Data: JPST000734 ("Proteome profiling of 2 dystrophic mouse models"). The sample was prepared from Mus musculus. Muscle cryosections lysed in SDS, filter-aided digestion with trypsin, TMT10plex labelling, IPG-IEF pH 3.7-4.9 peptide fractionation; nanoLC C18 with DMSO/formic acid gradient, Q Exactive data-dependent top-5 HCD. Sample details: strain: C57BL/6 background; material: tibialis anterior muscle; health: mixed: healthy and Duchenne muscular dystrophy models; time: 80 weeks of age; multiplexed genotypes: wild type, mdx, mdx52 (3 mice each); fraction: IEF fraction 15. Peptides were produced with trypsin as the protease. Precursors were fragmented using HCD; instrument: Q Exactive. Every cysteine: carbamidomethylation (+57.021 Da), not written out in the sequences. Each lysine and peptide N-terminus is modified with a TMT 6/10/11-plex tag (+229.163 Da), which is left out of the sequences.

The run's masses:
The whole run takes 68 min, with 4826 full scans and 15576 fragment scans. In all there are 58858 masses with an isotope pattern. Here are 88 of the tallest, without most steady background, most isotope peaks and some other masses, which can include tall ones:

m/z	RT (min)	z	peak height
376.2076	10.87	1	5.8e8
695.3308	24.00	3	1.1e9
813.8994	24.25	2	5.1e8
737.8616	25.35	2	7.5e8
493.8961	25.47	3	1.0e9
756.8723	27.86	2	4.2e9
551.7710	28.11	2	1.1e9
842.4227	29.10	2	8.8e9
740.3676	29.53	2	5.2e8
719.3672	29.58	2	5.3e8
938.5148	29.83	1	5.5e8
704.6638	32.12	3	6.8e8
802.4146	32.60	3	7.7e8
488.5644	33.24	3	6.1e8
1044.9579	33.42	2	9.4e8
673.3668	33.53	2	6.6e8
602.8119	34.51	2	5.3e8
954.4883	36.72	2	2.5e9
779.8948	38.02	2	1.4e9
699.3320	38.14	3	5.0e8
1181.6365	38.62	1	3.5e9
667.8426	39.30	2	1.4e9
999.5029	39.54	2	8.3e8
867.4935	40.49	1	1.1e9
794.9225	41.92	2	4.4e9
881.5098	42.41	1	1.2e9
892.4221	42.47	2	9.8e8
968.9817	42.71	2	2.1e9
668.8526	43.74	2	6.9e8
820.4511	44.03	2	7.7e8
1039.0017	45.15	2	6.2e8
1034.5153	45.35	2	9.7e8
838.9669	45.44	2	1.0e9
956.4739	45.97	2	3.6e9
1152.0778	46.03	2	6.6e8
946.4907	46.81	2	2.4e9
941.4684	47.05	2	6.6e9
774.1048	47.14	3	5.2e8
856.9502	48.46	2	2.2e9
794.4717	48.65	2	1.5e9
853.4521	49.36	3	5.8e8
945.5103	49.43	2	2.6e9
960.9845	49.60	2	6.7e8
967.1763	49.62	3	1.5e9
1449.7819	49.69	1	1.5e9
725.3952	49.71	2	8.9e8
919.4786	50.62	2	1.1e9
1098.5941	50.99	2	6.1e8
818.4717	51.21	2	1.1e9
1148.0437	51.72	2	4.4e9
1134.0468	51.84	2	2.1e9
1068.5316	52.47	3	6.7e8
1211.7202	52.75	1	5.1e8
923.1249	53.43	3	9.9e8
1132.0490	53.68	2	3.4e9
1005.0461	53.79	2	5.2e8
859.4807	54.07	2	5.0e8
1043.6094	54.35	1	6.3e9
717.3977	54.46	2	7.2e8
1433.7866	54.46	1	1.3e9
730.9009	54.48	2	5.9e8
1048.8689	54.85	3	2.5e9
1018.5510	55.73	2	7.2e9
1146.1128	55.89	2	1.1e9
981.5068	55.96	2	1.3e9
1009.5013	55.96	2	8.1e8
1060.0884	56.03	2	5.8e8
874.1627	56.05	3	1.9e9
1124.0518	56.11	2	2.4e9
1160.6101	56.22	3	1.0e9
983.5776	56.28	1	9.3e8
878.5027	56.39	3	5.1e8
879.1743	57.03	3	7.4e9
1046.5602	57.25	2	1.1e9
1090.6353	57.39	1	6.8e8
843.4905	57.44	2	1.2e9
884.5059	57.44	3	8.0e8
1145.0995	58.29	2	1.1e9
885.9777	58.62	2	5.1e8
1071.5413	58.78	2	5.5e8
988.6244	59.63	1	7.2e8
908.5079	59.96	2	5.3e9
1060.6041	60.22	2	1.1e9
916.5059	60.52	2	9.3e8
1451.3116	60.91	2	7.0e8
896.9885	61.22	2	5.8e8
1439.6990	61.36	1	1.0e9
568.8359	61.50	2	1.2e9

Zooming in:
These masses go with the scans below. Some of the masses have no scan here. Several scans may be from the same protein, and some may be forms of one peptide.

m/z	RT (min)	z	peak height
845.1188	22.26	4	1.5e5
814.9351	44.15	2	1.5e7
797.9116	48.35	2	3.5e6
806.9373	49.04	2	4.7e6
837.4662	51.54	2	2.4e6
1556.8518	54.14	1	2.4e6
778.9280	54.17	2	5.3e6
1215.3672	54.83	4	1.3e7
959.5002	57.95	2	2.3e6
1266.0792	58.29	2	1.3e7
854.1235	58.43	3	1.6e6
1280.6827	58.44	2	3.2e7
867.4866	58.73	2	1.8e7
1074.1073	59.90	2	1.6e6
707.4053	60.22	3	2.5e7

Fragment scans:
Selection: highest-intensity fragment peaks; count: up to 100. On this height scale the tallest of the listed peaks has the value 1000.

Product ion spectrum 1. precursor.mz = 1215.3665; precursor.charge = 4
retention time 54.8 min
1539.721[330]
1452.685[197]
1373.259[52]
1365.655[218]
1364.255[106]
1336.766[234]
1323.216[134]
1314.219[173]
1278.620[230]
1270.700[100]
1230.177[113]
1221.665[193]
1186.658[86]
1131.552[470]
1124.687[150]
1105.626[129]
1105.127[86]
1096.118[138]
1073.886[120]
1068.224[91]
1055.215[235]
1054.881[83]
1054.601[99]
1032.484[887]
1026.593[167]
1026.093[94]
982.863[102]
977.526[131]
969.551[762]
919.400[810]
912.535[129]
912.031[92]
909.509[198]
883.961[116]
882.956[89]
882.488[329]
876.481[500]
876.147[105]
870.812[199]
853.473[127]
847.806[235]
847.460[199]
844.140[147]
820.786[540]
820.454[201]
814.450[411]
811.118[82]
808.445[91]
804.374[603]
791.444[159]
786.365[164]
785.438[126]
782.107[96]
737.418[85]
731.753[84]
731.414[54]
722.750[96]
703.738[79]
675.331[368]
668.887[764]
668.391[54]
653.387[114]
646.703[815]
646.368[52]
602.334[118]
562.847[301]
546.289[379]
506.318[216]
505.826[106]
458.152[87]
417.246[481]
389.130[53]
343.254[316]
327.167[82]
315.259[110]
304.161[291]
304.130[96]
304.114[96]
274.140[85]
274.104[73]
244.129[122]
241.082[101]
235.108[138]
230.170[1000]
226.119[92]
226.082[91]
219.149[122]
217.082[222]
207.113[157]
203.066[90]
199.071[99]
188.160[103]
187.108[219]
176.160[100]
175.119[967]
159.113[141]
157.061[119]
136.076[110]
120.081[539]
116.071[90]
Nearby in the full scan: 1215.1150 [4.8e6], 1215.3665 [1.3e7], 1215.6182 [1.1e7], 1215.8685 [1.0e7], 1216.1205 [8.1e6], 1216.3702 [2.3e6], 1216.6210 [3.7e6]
Rank 1: LYFKNPDKEDLGTYSVSVSDTDGVSSSFVLDEEELER with an M+1 precursor (prob. 50%); else LYFKNPDKEDIGTYSVSVSDTDGVSSSFVLDEEELER with an M+1 precursor (prob. 50%)
Mass alone cannot separate the I and L versions.
Source protein: Myomesin 2 (Myom2, Q14BI5)
Matched peaks (best match): 175.119: y1+, 304.161: y2+, 417.246: y3+, 546.289: y4+, 675.331: y5+, 804.374: y6+, 919.400: y7+, 1032.484: y8+, 1131.552: y9+, 1278.620: y10+, 1365.655: y11+, 1452.685: y12+, 1539.721: y13+, 343.254: b1+, 506.318: b2+, 653.387: b3+, 505.826: b4++, 1124.687: b5+, 562.847: b5++, 1336.766: b7+, 668.887: b7++, 912.031: b9++, 969.551: b10++, 646.703: b10+++, 1026.093: b11++, 1054.601: b12++, 1105.127: b13++, 1186.658: b14++, 791.444: b14+++, 1230.177: b15++, 820.454: b15+++, 853.473: b16+++, 1323.216: b17++, 882.488: b17+++, 982.863: b20+++, 1054.881: b22+++, 1073.886: b23+++, 786.365: y6-H2O+, 1096.118: b13-H2O++, 1221.665: b15-NH3++, 1270.700: b16-H2O++, 1314.219: b17-H2O++, 1364.255: b18-NH3++, 315.259: a1+, 159.113: internal SV-CO, 187.108: internal SV, 199.071: internal DT-H2O, 203.066: internal SD, 207.113: internal SF-CO, 217.082: internal DT, 226.119: internal GVS-H2O, 235.108: internal SF, 244.129: internal GVS, 274.104: internal TDG, 274.140: internal SVS, 304.114: internal SDT, 389.130: internal DTDG, 602.334: internal DKE, 120.081: imm(F), 136.076: imm(Y), 230.170: whole tag, 820.786: b15+++ isotope, 912.535: b9++ isotope, 1026.593: b11++ isotope, 1055.215: b22+++ isotope, 1105.626: b13++ isotope

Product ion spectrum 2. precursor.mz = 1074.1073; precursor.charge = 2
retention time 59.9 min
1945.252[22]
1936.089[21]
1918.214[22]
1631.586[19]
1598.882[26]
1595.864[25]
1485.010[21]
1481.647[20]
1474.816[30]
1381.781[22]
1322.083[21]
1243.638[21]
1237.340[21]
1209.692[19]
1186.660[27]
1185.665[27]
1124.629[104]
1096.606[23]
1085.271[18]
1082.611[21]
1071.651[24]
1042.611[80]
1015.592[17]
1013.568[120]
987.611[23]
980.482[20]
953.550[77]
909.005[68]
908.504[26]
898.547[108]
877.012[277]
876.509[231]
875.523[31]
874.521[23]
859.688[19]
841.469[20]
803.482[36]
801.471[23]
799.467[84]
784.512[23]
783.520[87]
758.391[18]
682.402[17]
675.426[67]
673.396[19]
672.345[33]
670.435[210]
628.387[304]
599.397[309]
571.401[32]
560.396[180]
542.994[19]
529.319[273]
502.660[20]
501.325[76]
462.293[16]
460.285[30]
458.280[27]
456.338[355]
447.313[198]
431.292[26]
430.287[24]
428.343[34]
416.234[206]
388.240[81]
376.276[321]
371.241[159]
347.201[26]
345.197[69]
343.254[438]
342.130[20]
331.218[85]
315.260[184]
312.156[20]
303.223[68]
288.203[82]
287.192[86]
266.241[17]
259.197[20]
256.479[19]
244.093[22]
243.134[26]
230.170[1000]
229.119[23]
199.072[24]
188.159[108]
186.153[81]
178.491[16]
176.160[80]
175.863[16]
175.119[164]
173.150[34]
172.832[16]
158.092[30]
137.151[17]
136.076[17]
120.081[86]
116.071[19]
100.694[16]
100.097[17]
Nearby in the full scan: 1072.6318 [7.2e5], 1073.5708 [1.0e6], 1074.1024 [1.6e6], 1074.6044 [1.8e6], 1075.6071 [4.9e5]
Rank 1: LLE(+14.02)ALDDM(+15.99)LAQDIAK (prob. 90%)
Source protein: EH domain-containing protein 2 (Ehd2, Q8BH64)
Matched peaks: 376.276: y1+, 447.313: y2+, 560.396: y3+, 675.426: y4+, 803.482: y5+, 874.521: y6+, 987.611: y7+, 343.254: b1+, 456.338: b2+, 599.397: b3+, 670.435: b4+, 783.520: b5+, 898.547: b6+, 1013.568: b7+, 430.287: y2-NH3+, 1185.665: y9-CH4SO+, 1096.606: b8-CH4SO+, 1209.692: b9-CH4SO+, 315.260: a1+, 428.343: a2+, 571.401: a3+, 230.170: whole tag, 1186.660: y9-CH4SO+ isotope

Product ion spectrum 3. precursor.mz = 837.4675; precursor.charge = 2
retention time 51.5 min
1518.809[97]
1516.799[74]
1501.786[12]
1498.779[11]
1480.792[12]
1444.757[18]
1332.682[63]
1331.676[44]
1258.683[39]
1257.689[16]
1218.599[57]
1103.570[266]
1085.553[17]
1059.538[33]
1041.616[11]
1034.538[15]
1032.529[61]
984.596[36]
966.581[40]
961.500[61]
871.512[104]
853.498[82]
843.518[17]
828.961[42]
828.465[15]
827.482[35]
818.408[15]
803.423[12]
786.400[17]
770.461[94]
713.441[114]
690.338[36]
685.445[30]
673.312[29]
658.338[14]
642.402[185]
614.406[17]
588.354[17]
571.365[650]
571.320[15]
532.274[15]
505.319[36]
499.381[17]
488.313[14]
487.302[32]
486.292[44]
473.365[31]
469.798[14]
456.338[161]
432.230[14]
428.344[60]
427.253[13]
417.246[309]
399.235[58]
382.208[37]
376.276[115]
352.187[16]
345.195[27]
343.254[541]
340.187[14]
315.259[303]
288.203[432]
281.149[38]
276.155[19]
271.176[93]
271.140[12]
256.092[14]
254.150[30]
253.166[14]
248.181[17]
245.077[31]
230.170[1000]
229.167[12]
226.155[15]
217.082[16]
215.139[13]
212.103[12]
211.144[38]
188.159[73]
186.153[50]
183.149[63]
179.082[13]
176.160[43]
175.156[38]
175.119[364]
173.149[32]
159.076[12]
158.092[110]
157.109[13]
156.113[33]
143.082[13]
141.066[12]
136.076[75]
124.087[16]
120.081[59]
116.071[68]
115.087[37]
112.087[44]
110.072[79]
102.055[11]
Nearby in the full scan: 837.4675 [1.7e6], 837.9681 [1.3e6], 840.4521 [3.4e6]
Rank 1: LIDAAGTLGTDELR (prob. 99%)
Source protein: Ribosomal biogenesis protein LAS1L (Las1l, A2BE28)
Matched peaks: 175.119: y1+, 288.203: y2+, 417.246: y3+, 532.274: y4+, 690.338: y6+, 803.423: y7+, 961.500: y9+, 1032.529: y10+, 1103.570: y11+, 1218.599: y12+, 1331.676: y13+, 343.254: b1+, 456.338: b2+, 571.365: b3+, 642.402: b4+, 713.441: b5+, 770.461: b6+, 871.512: b7+, 984.596: b8+, 1041.616: b9+, 1257.689: b11+, 157.109: y1-H2O+, 158.092: y1-NH3+, 271.176: y2-NH3+, 399.235: y3-H2O+, 673.312: y6-NH3+, 786.400: y7-NH3+, 1085.553: y11-H2O+, 853.498: b7-H2O+, 966.581: b8-H2O+, 315.259: a1+, 428.344: a2+, 614.406: a4+, 685.445: a5+, 843.518: a7+, 828.465: precursor-H2O++, 828.961: precursor-NH3++, 115.087: internal AA-CO, 141.066: internal GT-H2O, 143.082: internal AA, 159.076: internal GT, 215.139: internal TL, 217.082: internal TD, 245.077: internal DE, 102.055: imm(E), 112.087: imm(R-NH3), 230.170: whole tag, 1332.682: y13+ isotope

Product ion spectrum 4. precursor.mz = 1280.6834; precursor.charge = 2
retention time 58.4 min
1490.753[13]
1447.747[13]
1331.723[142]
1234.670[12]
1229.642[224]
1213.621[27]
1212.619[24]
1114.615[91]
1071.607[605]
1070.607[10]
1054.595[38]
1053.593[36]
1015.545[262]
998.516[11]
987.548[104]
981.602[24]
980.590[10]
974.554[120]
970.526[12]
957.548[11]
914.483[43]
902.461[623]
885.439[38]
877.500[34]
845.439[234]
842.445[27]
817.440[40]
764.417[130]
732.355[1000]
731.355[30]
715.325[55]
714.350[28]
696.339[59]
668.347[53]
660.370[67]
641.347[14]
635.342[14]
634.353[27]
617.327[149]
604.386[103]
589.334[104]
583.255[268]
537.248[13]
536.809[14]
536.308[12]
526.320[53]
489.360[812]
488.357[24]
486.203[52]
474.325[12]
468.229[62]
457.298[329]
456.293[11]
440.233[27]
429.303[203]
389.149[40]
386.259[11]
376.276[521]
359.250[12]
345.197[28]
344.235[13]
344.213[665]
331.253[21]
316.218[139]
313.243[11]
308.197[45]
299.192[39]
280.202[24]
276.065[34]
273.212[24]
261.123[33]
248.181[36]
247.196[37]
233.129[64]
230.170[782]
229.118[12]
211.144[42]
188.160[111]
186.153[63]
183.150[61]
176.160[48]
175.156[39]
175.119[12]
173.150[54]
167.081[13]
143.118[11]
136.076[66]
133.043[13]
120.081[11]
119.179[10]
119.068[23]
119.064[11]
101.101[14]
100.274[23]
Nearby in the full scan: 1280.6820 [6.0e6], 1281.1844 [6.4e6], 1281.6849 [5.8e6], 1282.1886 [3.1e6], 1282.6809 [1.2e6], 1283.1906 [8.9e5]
Rank 1: NLCDLGIVDPYPPLCDIK (prob. 99%)
Source protein: Methionine aminopeptidase 2 (Metap2, O08663)
Matched peaks: 376.276: y1+, 489.360: y2+, 604.386: y3+, 764.417: y4+, 877.500: y5+, 974.554: y6+, 1071.607: y7+, 1234.670: y8+, 1331.723: y9+, 344.213: b1+, 457.298: b2+, 617.327: b3+, 732.355: b4+, 845.439: b5+, 902.461: b6+, 1015.545: b7+, 1114.615: b8+, 1229.642: b9+, 359.250: y1-NH3+, 1053.593: y7-H2O+, 714.350: b4-H2O+, 715.325: b4-NH3+, 885.439: b6-NH3+, 998.516: b7-NH3+, 1212.619: b9-NH3+, 316.218: a1+, 429.303: a2+, 589.334: a3+, 817.440: a5+, 987.548: a7+, 183.150: internal PL-CO, 211.144: internal PL, 229.118: internal DL, 233.129: internal PY-CO, 261.123: internal PY, 276.065: internal CD, 308.197: internal PPL, 389.149: internal LCD, 468.229: internal PPLC, 486.203: internal PLCD, 583.255: internal PPLCD, 696.339: internal PPLCDI, 133.043: imm(C(cam)), 136.076: imm(Y), 230.170: whole tag, 1054.595: y7-H2O+ isotope, 1213.621: b9-NH3+ isotope

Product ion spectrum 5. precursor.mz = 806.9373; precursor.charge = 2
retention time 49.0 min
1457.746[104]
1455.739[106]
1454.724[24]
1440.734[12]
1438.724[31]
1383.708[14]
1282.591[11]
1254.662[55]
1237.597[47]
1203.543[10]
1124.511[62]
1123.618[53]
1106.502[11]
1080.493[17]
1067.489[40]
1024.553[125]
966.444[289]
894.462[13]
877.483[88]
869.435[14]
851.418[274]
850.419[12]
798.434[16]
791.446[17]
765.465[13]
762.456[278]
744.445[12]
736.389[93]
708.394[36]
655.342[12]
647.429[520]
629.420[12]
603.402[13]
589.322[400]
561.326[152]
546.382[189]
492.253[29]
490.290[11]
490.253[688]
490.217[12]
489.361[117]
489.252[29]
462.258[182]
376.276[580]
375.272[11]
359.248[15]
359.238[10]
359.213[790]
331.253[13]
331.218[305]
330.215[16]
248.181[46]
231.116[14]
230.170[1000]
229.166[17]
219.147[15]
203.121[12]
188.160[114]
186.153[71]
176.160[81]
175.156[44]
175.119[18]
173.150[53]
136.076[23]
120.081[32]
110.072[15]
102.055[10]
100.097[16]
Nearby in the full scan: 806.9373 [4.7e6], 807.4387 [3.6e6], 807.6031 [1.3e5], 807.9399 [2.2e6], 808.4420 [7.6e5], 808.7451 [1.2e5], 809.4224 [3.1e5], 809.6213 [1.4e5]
Rank 1: EMVFDDTGLK (prob. 99%)
Source protein: Tyrosine-protein phosphatase non-receptor type 1 (Ptpn1, P35821)
Matched peaks: 376.276: y1+, 489.361: y2+, 546.382: y3+, 647.429: y4+, 762.456: y5+, 877.483: y6+, 1024.553: y7+, 1123.618: y8+, 1254.662: y9+, 359.213: b1+, 490.253: b2+, 589.322: b3+, 736.389: b4+, 851.418: b5+, 966.444: b6+, 1067.489: b7+, 1124.511: b8+, 1237.597: b9+, 359.248: y1-NH3+, 629.420: y4-H2O+, 744.445: y5-H2O+, 1106.502: b8-H2O+, 331.218: a1+, 462.258: a2+, 561.326: a3+, 708.394: a4+, 203.121: internal MV-CO, 231.116: internal MV, 102.055: imm(E), 120.081: imm(F), 230.170: whole tag

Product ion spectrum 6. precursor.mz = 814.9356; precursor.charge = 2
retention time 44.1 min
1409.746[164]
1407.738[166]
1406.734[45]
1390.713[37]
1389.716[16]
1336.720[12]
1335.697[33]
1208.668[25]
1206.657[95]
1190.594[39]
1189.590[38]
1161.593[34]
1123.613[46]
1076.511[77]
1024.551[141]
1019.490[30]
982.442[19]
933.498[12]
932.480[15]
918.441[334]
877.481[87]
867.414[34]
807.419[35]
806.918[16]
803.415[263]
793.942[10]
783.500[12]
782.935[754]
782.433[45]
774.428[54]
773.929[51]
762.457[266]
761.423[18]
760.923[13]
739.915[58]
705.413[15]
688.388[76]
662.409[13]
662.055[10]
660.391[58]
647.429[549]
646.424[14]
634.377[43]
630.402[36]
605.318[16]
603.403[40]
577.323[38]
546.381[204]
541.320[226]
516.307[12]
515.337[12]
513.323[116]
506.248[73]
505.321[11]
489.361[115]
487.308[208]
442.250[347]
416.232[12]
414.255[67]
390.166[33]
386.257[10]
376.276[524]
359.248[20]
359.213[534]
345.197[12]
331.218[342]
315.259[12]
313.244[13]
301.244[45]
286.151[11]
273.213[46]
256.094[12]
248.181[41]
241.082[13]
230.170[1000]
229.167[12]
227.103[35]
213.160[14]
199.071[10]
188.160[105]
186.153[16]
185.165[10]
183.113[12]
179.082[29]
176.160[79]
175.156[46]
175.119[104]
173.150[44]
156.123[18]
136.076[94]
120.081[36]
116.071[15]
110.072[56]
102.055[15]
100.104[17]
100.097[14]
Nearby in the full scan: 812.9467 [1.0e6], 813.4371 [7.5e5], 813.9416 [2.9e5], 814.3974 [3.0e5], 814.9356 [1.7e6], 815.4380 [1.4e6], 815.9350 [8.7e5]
Compared with scan 5, this peptide measures about 16.00 Da heavier. The peaks in common include that scan's y1+, y2+, y3+, y4+, y5+, y6+, y7+ and y8+. Shifted by that mass: scan 5's b2+ to 506.248, b3+ to 605.318, b5+ to 867.414, b6+ to 982.442.
Rank 1: EM(+15.99)VFDDTGLK (prob. 99%)
Source protein: Tyrosine-protein phosphatase non-receptor type 1 (Ptpn1, P35821)
Matched peaks: 376.276: y1+, 489.361: y2+, 546.381: y3+, 647.429: y4+, 762.457: y5+, 877.481: y6+, 1024.551: y7+, 1123.613: y8+, 359.213: b1+, 506.248: b2+, 605.318: b3+, 867.414: b5+, 982.442: b6+, 359.248: y1-NH3+, 630.402: y4-NH3+, 1206.657: y9-CH4SO+, 442.250: b2-CH4SO+, 541.320: b3-CH4SO+, 688.388: b4-CH4SO+, 803.415: b5-CH4SO+, 918.441: b6-CH4SO+, 1019.490: b7-CH4SO+, 1076.511: b8-CH4SO+, 1189.590: b9-CH4SO+, 331.218: a1+, 577.323: a3+, 782.935: precursor-CH4SO++, 102.055: imm(E), 120.081: imm(F), 230.170: whole tag, 1190.594: b9-CH4SO+ isotope

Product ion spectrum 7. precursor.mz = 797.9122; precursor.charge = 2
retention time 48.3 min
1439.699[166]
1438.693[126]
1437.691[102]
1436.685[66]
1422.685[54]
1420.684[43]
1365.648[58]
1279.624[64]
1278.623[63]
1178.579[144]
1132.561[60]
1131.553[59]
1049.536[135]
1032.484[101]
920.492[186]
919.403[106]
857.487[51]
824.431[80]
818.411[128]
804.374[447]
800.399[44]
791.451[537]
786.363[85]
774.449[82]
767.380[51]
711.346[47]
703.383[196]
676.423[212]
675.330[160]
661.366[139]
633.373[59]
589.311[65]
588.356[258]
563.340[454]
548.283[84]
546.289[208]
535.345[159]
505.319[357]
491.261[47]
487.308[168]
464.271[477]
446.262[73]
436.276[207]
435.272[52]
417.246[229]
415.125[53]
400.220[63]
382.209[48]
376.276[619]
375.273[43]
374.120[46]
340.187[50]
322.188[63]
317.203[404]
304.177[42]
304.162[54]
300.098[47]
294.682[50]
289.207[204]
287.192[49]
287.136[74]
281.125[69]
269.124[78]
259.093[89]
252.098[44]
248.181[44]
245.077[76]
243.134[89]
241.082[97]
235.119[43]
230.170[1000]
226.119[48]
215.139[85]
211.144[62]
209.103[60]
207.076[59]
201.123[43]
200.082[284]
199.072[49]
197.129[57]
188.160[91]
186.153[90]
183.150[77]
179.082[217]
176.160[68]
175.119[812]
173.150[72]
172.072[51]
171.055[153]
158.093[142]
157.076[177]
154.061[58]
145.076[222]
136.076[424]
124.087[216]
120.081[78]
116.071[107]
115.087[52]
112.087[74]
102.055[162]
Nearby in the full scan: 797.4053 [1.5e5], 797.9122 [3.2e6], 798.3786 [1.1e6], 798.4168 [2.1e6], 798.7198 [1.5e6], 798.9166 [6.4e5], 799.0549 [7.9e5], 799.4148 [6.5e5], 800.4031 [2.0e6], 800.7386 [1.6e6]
Rank 1: SFVLDEEELER (prob. 99%)
Source protein: Myomesin 2 (Myom2, Q14BI5)
Matched peaks: 175.119: y1+, 304.162: y2+, 417.246: y3+, 546.289: y4+, 675.330: y5+, 804.374: y6+, 919.403: y7+, 1032.484: y8+, 1131.553: y9+, 1278.623: y10+, 317.203: b1+, 464.271: b2+, 563.340: b3+, 676.423: b4+, 791.451: b5+, 920.492: b6+, 1049.536: b7+, 1178.579: b8+, 158.093: y1-NH3+, 287.136: y2-NH3+, 400.220: y3-NH3+, 786.363: y6-H2O+, 446.262: b2-H2O+, 289.207: a1+, 436.276: a2+, 535.345: a3+, 215.139: internal EL-CO, 241.082: internal EE-H2O, 243.134: internal EL, 245.077: internal DE, 259.093: internal EE, 374.120: internal DEE, 102.055: imm(E), 112.087: imm(R-NH3), 120.081: imm(F), 230.170: whole tag, 1132.561: y9+ isotope, 1279.624: y10+ isotope

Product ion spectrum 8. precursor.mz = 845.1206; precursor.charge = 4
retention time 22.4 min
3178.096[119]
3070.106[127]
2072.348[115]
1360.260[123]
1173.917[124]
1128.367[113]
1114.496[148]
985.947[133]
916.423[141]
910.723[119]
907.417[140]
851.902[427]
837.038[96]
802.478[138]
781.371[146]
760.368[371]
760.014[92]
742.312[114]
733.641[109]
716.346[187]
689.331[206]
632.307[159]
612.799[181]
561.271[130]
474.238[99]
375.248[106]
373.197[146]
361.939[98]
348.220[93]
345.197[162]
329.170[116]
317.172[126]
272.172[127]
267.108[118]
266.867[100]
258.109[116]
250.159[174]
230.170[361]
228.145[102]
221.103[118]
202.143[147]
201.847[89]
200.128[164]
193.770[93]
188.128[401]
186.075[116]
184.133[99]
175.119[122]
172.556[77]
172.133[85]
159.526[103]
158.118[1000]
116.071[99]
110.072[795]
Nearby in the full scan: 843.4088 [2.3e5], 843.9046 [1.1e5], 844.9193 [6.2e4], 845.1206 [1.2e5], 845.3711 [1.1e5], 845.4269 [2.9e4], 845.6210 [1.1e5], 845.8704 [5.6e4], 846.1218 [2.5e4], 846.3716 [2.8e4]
Rank 1: EDSAGAM(+15.99)EDEEHEAAEGEQESATTEARPR (prob. 90%)
Source protein: DnaJ homolog subfamily C member 1 (Dnajc1, Q61712)
Matched peaks: 175.119: y1+, 272.172: y2+, 250.159: y4++, 716.346: y13++, 851.902: y16++, 916.423: y17++, 474.238: b2+, 561.271: b3+, 632.307: b4+, 689.331: b5+, 760.368: b6+, 258.109: internal AEG, 110.072: imm(H), 230.170: whole tag

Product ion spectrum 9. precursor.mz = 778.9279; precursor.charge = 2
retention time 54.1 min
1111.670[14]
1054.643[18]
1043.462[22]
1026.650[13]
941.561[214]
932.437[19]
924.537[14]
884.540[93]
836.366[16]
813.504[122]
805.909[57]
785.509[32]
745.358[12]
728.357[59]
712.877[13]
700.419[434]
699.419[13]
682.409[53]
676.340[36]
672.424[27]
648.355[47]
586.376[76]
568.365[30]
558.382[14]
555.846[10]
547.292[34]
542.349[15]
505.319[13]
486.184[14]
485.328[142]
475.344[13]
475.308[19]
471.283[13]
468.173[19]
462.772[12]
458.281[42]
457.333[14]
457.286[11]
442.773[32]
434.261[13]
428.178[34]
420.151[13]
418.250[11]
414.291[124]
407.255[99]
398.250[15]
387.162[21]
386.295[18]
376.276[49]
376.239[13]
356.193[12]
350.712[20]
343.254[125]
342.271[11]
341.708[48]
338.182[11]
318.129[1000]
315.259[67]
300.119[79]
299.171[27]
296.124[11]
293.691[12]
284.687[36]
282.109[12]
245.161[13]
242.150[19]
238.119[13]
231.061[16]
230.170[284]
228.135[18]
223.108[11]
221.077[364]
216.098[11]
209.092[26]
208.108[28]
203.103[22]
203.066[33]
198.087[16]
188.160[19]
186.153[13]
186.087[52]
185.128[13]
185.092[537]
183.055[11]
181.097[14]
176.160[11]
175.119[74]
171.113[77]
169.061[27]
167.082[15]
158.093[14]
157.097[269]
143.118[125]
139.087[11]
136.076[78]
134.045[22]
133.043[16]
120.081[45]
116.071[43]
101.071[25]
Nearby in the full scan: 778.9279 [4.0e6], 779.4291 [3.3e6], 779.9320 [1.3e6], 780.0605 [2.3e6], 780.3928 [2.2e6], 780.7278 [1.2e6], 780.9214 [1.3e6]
Rank 1: IAATNLAGIGQPSD (prob. 99%)
Source protein: Myomesin 2 (Myom2, Q14BI5)
Matched peaks: 134.045: y1+, 221.077: y2+, 318.129: y3+, 343.254: b1+, 414.291: b2+, 485.328: b3+, 586.376: b4+, 700.419: b5+, 813.504: b6+, 884.540: b7+, 941.561: b8+, 1054.643: b9+, 1111.670: b10+, 203.066: y2-H2O+, 300.119: y3-H2O+, 428.178: y4-H2O+, 486.184: y5-NH3+, 568.365: b4-H2O+, 682.409: b5-H2O+, 924.537: b8-NH3+, 315.259: a1+, 386.295: a2+, 457.333: a3+, 558.382: a4+, 672.424: a5+, 785.509: a6+, 1026.650: a9+, 143.118: internal GI-CO, 157.097: internal PS-CO, 158.093: internal GQ-CO, 167.082: internal PS-H2O, 171.113: internal GI, 185.092: internal PS, 185.128: internal LA, 186.087: internal GQ, 198.087: internal TN-H2O, 216.098: internal TN, 228.135: internal NL, 242.150: internal LAG, 299.171: internal NLA, 356.193: internal NLAG, 101.071: imm(Q), 230.170: whole tag

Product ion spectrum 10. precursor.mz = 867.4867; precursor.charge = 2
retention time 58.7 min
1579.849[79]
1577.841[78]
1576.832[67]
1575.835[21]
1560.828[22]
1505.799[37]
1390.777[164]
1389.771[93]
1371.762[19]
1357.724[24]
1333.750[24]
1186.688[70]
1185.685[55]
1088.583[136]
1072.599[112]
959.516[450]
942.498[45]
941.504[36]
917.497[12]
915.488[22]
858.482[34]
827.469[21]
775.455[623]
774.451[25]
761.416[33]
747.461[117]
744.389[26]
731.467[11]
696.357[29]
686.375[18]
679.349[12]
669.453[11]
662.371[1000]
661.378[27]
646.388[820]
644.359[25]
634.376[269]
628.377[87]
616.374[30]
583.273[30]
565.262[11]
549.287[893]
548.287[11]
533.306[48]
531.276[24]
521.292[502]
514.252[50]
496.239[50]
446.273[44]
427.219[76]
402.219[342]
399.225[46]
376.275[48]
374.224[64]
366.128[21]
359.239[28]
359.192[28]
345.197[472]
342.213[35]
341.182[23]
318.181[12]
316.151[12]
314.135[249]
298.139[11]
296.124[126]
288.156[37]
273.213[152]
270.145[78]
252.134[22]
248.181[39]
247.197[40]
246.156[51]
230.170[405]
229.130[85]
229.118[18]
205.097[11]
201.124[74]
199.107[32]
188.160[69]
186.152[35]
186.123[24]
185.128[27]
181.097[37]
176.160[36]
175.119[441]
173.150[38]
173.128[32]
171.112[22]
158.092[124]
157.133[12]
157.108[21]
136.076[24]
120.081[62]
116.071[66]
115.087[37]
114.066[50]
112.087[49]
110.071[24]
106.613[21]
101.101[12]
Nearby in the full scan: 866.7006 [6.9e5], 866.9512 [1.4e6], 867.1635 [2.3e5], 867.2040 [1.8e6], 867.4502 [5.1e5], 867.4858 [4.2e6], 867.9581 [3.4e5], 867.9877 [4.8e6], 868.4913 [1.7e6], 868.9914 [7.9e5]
Rank 1: DGFLLPTDLSSLAR (prob. 99%)
Source protein: MIF4G domain-containing protein (Mif4gd, Q3UBZ5)
Matched peaks: 175.119: y1+, 246.156: y2+, 359.239: y3+, 446.273: y4+, 533.306: y5+, 646.388: y6+, 761.416: y7+, 959.516: y9+, 1072.599: y10+, 1185.685: y11+, 1389.771: y13+, 345.197: b1+, 402.219: b2+, 549.287: b3+, 662.371: b4+, 775.455: b5+, 1088.583: b8+, 157.108: y1-H2O+, 158.092: y1-NH3+, 229.130: y2-NH3+, 342.213: y3-NH3+, 628.377: y6-H2O+, 744.389: y7-NH3+, 941.504: y9-H2O+, 942.498: y9-NH3+, 1371.762: y13-H2O+, 531.276: b3-H2O+, 644.359: b4-H2O+, 1357.724: b11-H2O+, 374.224: a2+, 521.292: a3+, 634.376: a4+, 747.461: a5+, 858.482: precursor-H2O++, 157.133: internal LA-CO, 171.112: internal PT-CO, 173.128: internal LS-CO, 181.097: internal PT-H2O, 185.128: internal LA, 199.107: internal PT, 201.124: internal LS, 205.097: internal GF, 229.118: internal DL, 270.145: internal LSS-H2O, 288.156: internal LSS, 296.124: internal PTD-H2O, 298.139: internal DLS-H2O, 314.135: internal PTD, 316.151: internal DLS, 318.181: internal GFL, 359.192: internal SSLA, 427.219: internal LPTD, 514.252: internal PTDLS, 112.087: imm(R-NH3), 120.081: imm(F), 230.170: whole tag, 1186.688: y11+ isotope

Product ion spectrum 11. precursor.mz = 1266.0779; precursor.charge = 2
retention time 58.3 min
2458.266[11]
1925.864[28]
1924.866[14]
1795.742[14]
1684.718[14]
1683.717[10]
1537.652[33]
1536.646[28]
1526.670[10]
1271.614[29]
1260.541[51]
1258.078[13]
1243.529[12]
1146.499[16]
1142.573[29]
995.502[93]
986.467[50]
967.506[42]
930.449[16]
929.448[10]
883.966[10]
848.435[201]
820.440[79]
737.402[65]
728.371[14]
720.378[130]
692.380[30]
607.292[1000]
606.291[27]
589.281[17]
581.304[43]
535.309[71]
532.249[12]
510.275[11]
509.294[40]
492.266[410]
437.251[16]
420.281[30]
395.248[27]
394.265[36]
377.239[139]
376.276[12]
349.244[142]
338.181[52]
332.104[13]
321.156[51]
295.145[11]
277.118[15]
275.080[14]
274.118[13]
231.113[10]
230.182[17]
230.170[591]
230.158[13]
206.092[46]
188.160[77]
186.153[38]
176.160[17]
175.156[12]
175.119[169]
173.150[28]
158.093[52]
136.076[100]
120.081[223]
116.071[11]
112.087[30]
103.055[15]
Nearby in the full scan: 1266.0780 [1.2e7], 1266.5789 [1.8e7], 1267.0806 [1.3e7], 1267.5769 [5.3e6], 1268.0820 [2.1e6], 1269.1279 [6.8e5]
Rank 1: FDDLQFFENCGGGSFGSVYR (prob. 99%)
Source protein: Mitogen-activated protein kinase kinase kinase 20 (Map3k20, Q9ESL4)
Matched peaks: 175.119: y1+, 338.181: y2+, 437.251: y3+, 581.304: y5+, 728.371: y6+, 929.448: y9+, 986.467: y10+, 1146.499: y11+, 1260.541: y12+, 1536.646: y14+, 1683.717: y15+, 1924.866: y17+, 377.239: b1+, 492.266: b2+, 607.292: b3+, 720.378: b4+, 848.435: b5+, 995.502: b6+, 1142.573: b7+, 1271.614: b8+, 158.093: y1-NH3+, 321.156: y2-NH3+, 589.281: b3-H2O+, 349.244: a1+, 692.380: a4+, 820.440: a5+, 967.506: a6+, 275.080: internal NC, 277.118: internal FE, 295.145: internal FF, 332.104: internal NCG, 112.087: imm(R-NH3), 120.081: imm(F), 136.076: imm(Y), 230.170: whole tag, 1537.652: y14+ isotope, 1684.718: y15+ isotope, 1925.864: y17+ isotope

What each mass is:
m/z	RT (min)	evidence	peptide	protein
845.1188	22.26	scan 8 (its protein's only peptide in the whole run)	EDSAGAM(+15.99)EDEEHEAAEGEQESATTEARPR	Dnajc1 (rests on one peptide)
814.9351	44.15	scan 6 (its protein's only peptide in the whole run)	EM(+15.99)VFDDTGLK	Ptpn1 (rests on one peptide)
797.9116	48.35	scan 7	SFVLDEEELER	Myom2
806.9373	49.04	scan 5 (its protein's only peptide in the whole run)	EMVFDDTGLK	Ptpn1 (rests on one peptide)
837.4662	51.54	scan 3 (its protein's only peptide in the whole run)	LIDAAGTLGTDELR	Las1l (rests on one peptide)
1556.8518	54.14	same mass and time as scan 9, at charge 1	IAATNLAGIGQPSD	Myom2
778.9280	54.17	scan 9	IAATNLAGIGQPSD	Myom2
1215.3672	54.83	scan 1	LYFKNPDKEDLGTYSVSVSDTDGVSSSFVLDEEELER with an M+1 precursor (I or L uncertain)	Myom2
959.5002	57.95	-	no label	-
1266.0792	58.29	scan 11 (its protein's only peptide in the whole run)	FDDLQFFENCGGGSFGSVYR	Map3k20 (rests on one peptide)
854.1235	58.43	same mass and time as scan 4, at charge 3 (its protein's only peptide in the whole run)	NLCDLGIVDPYPPLCDIK	Metap2 (rests on one peptide)
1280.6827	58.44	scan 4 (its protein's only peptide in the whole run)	NLCDLGIVDPYPPLCDIK	Metap2 (rests on one peptide)
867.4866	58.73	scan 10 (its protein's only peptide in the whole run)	DGFLLPTDLSSLAR	Mif4gd (rests on one peptide)
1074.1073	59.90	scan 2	LLE(+14.02)ALDDM(+15.99)LAQDIAK	Ehd2
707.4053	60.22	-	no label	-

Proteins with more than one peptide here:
- Scans 1, 7 and 9: 3 peptides of Myomesin 2 (Myom2, Q14BI5). These scans cover residues 785-798 and 967-1003 of its 1463 residues.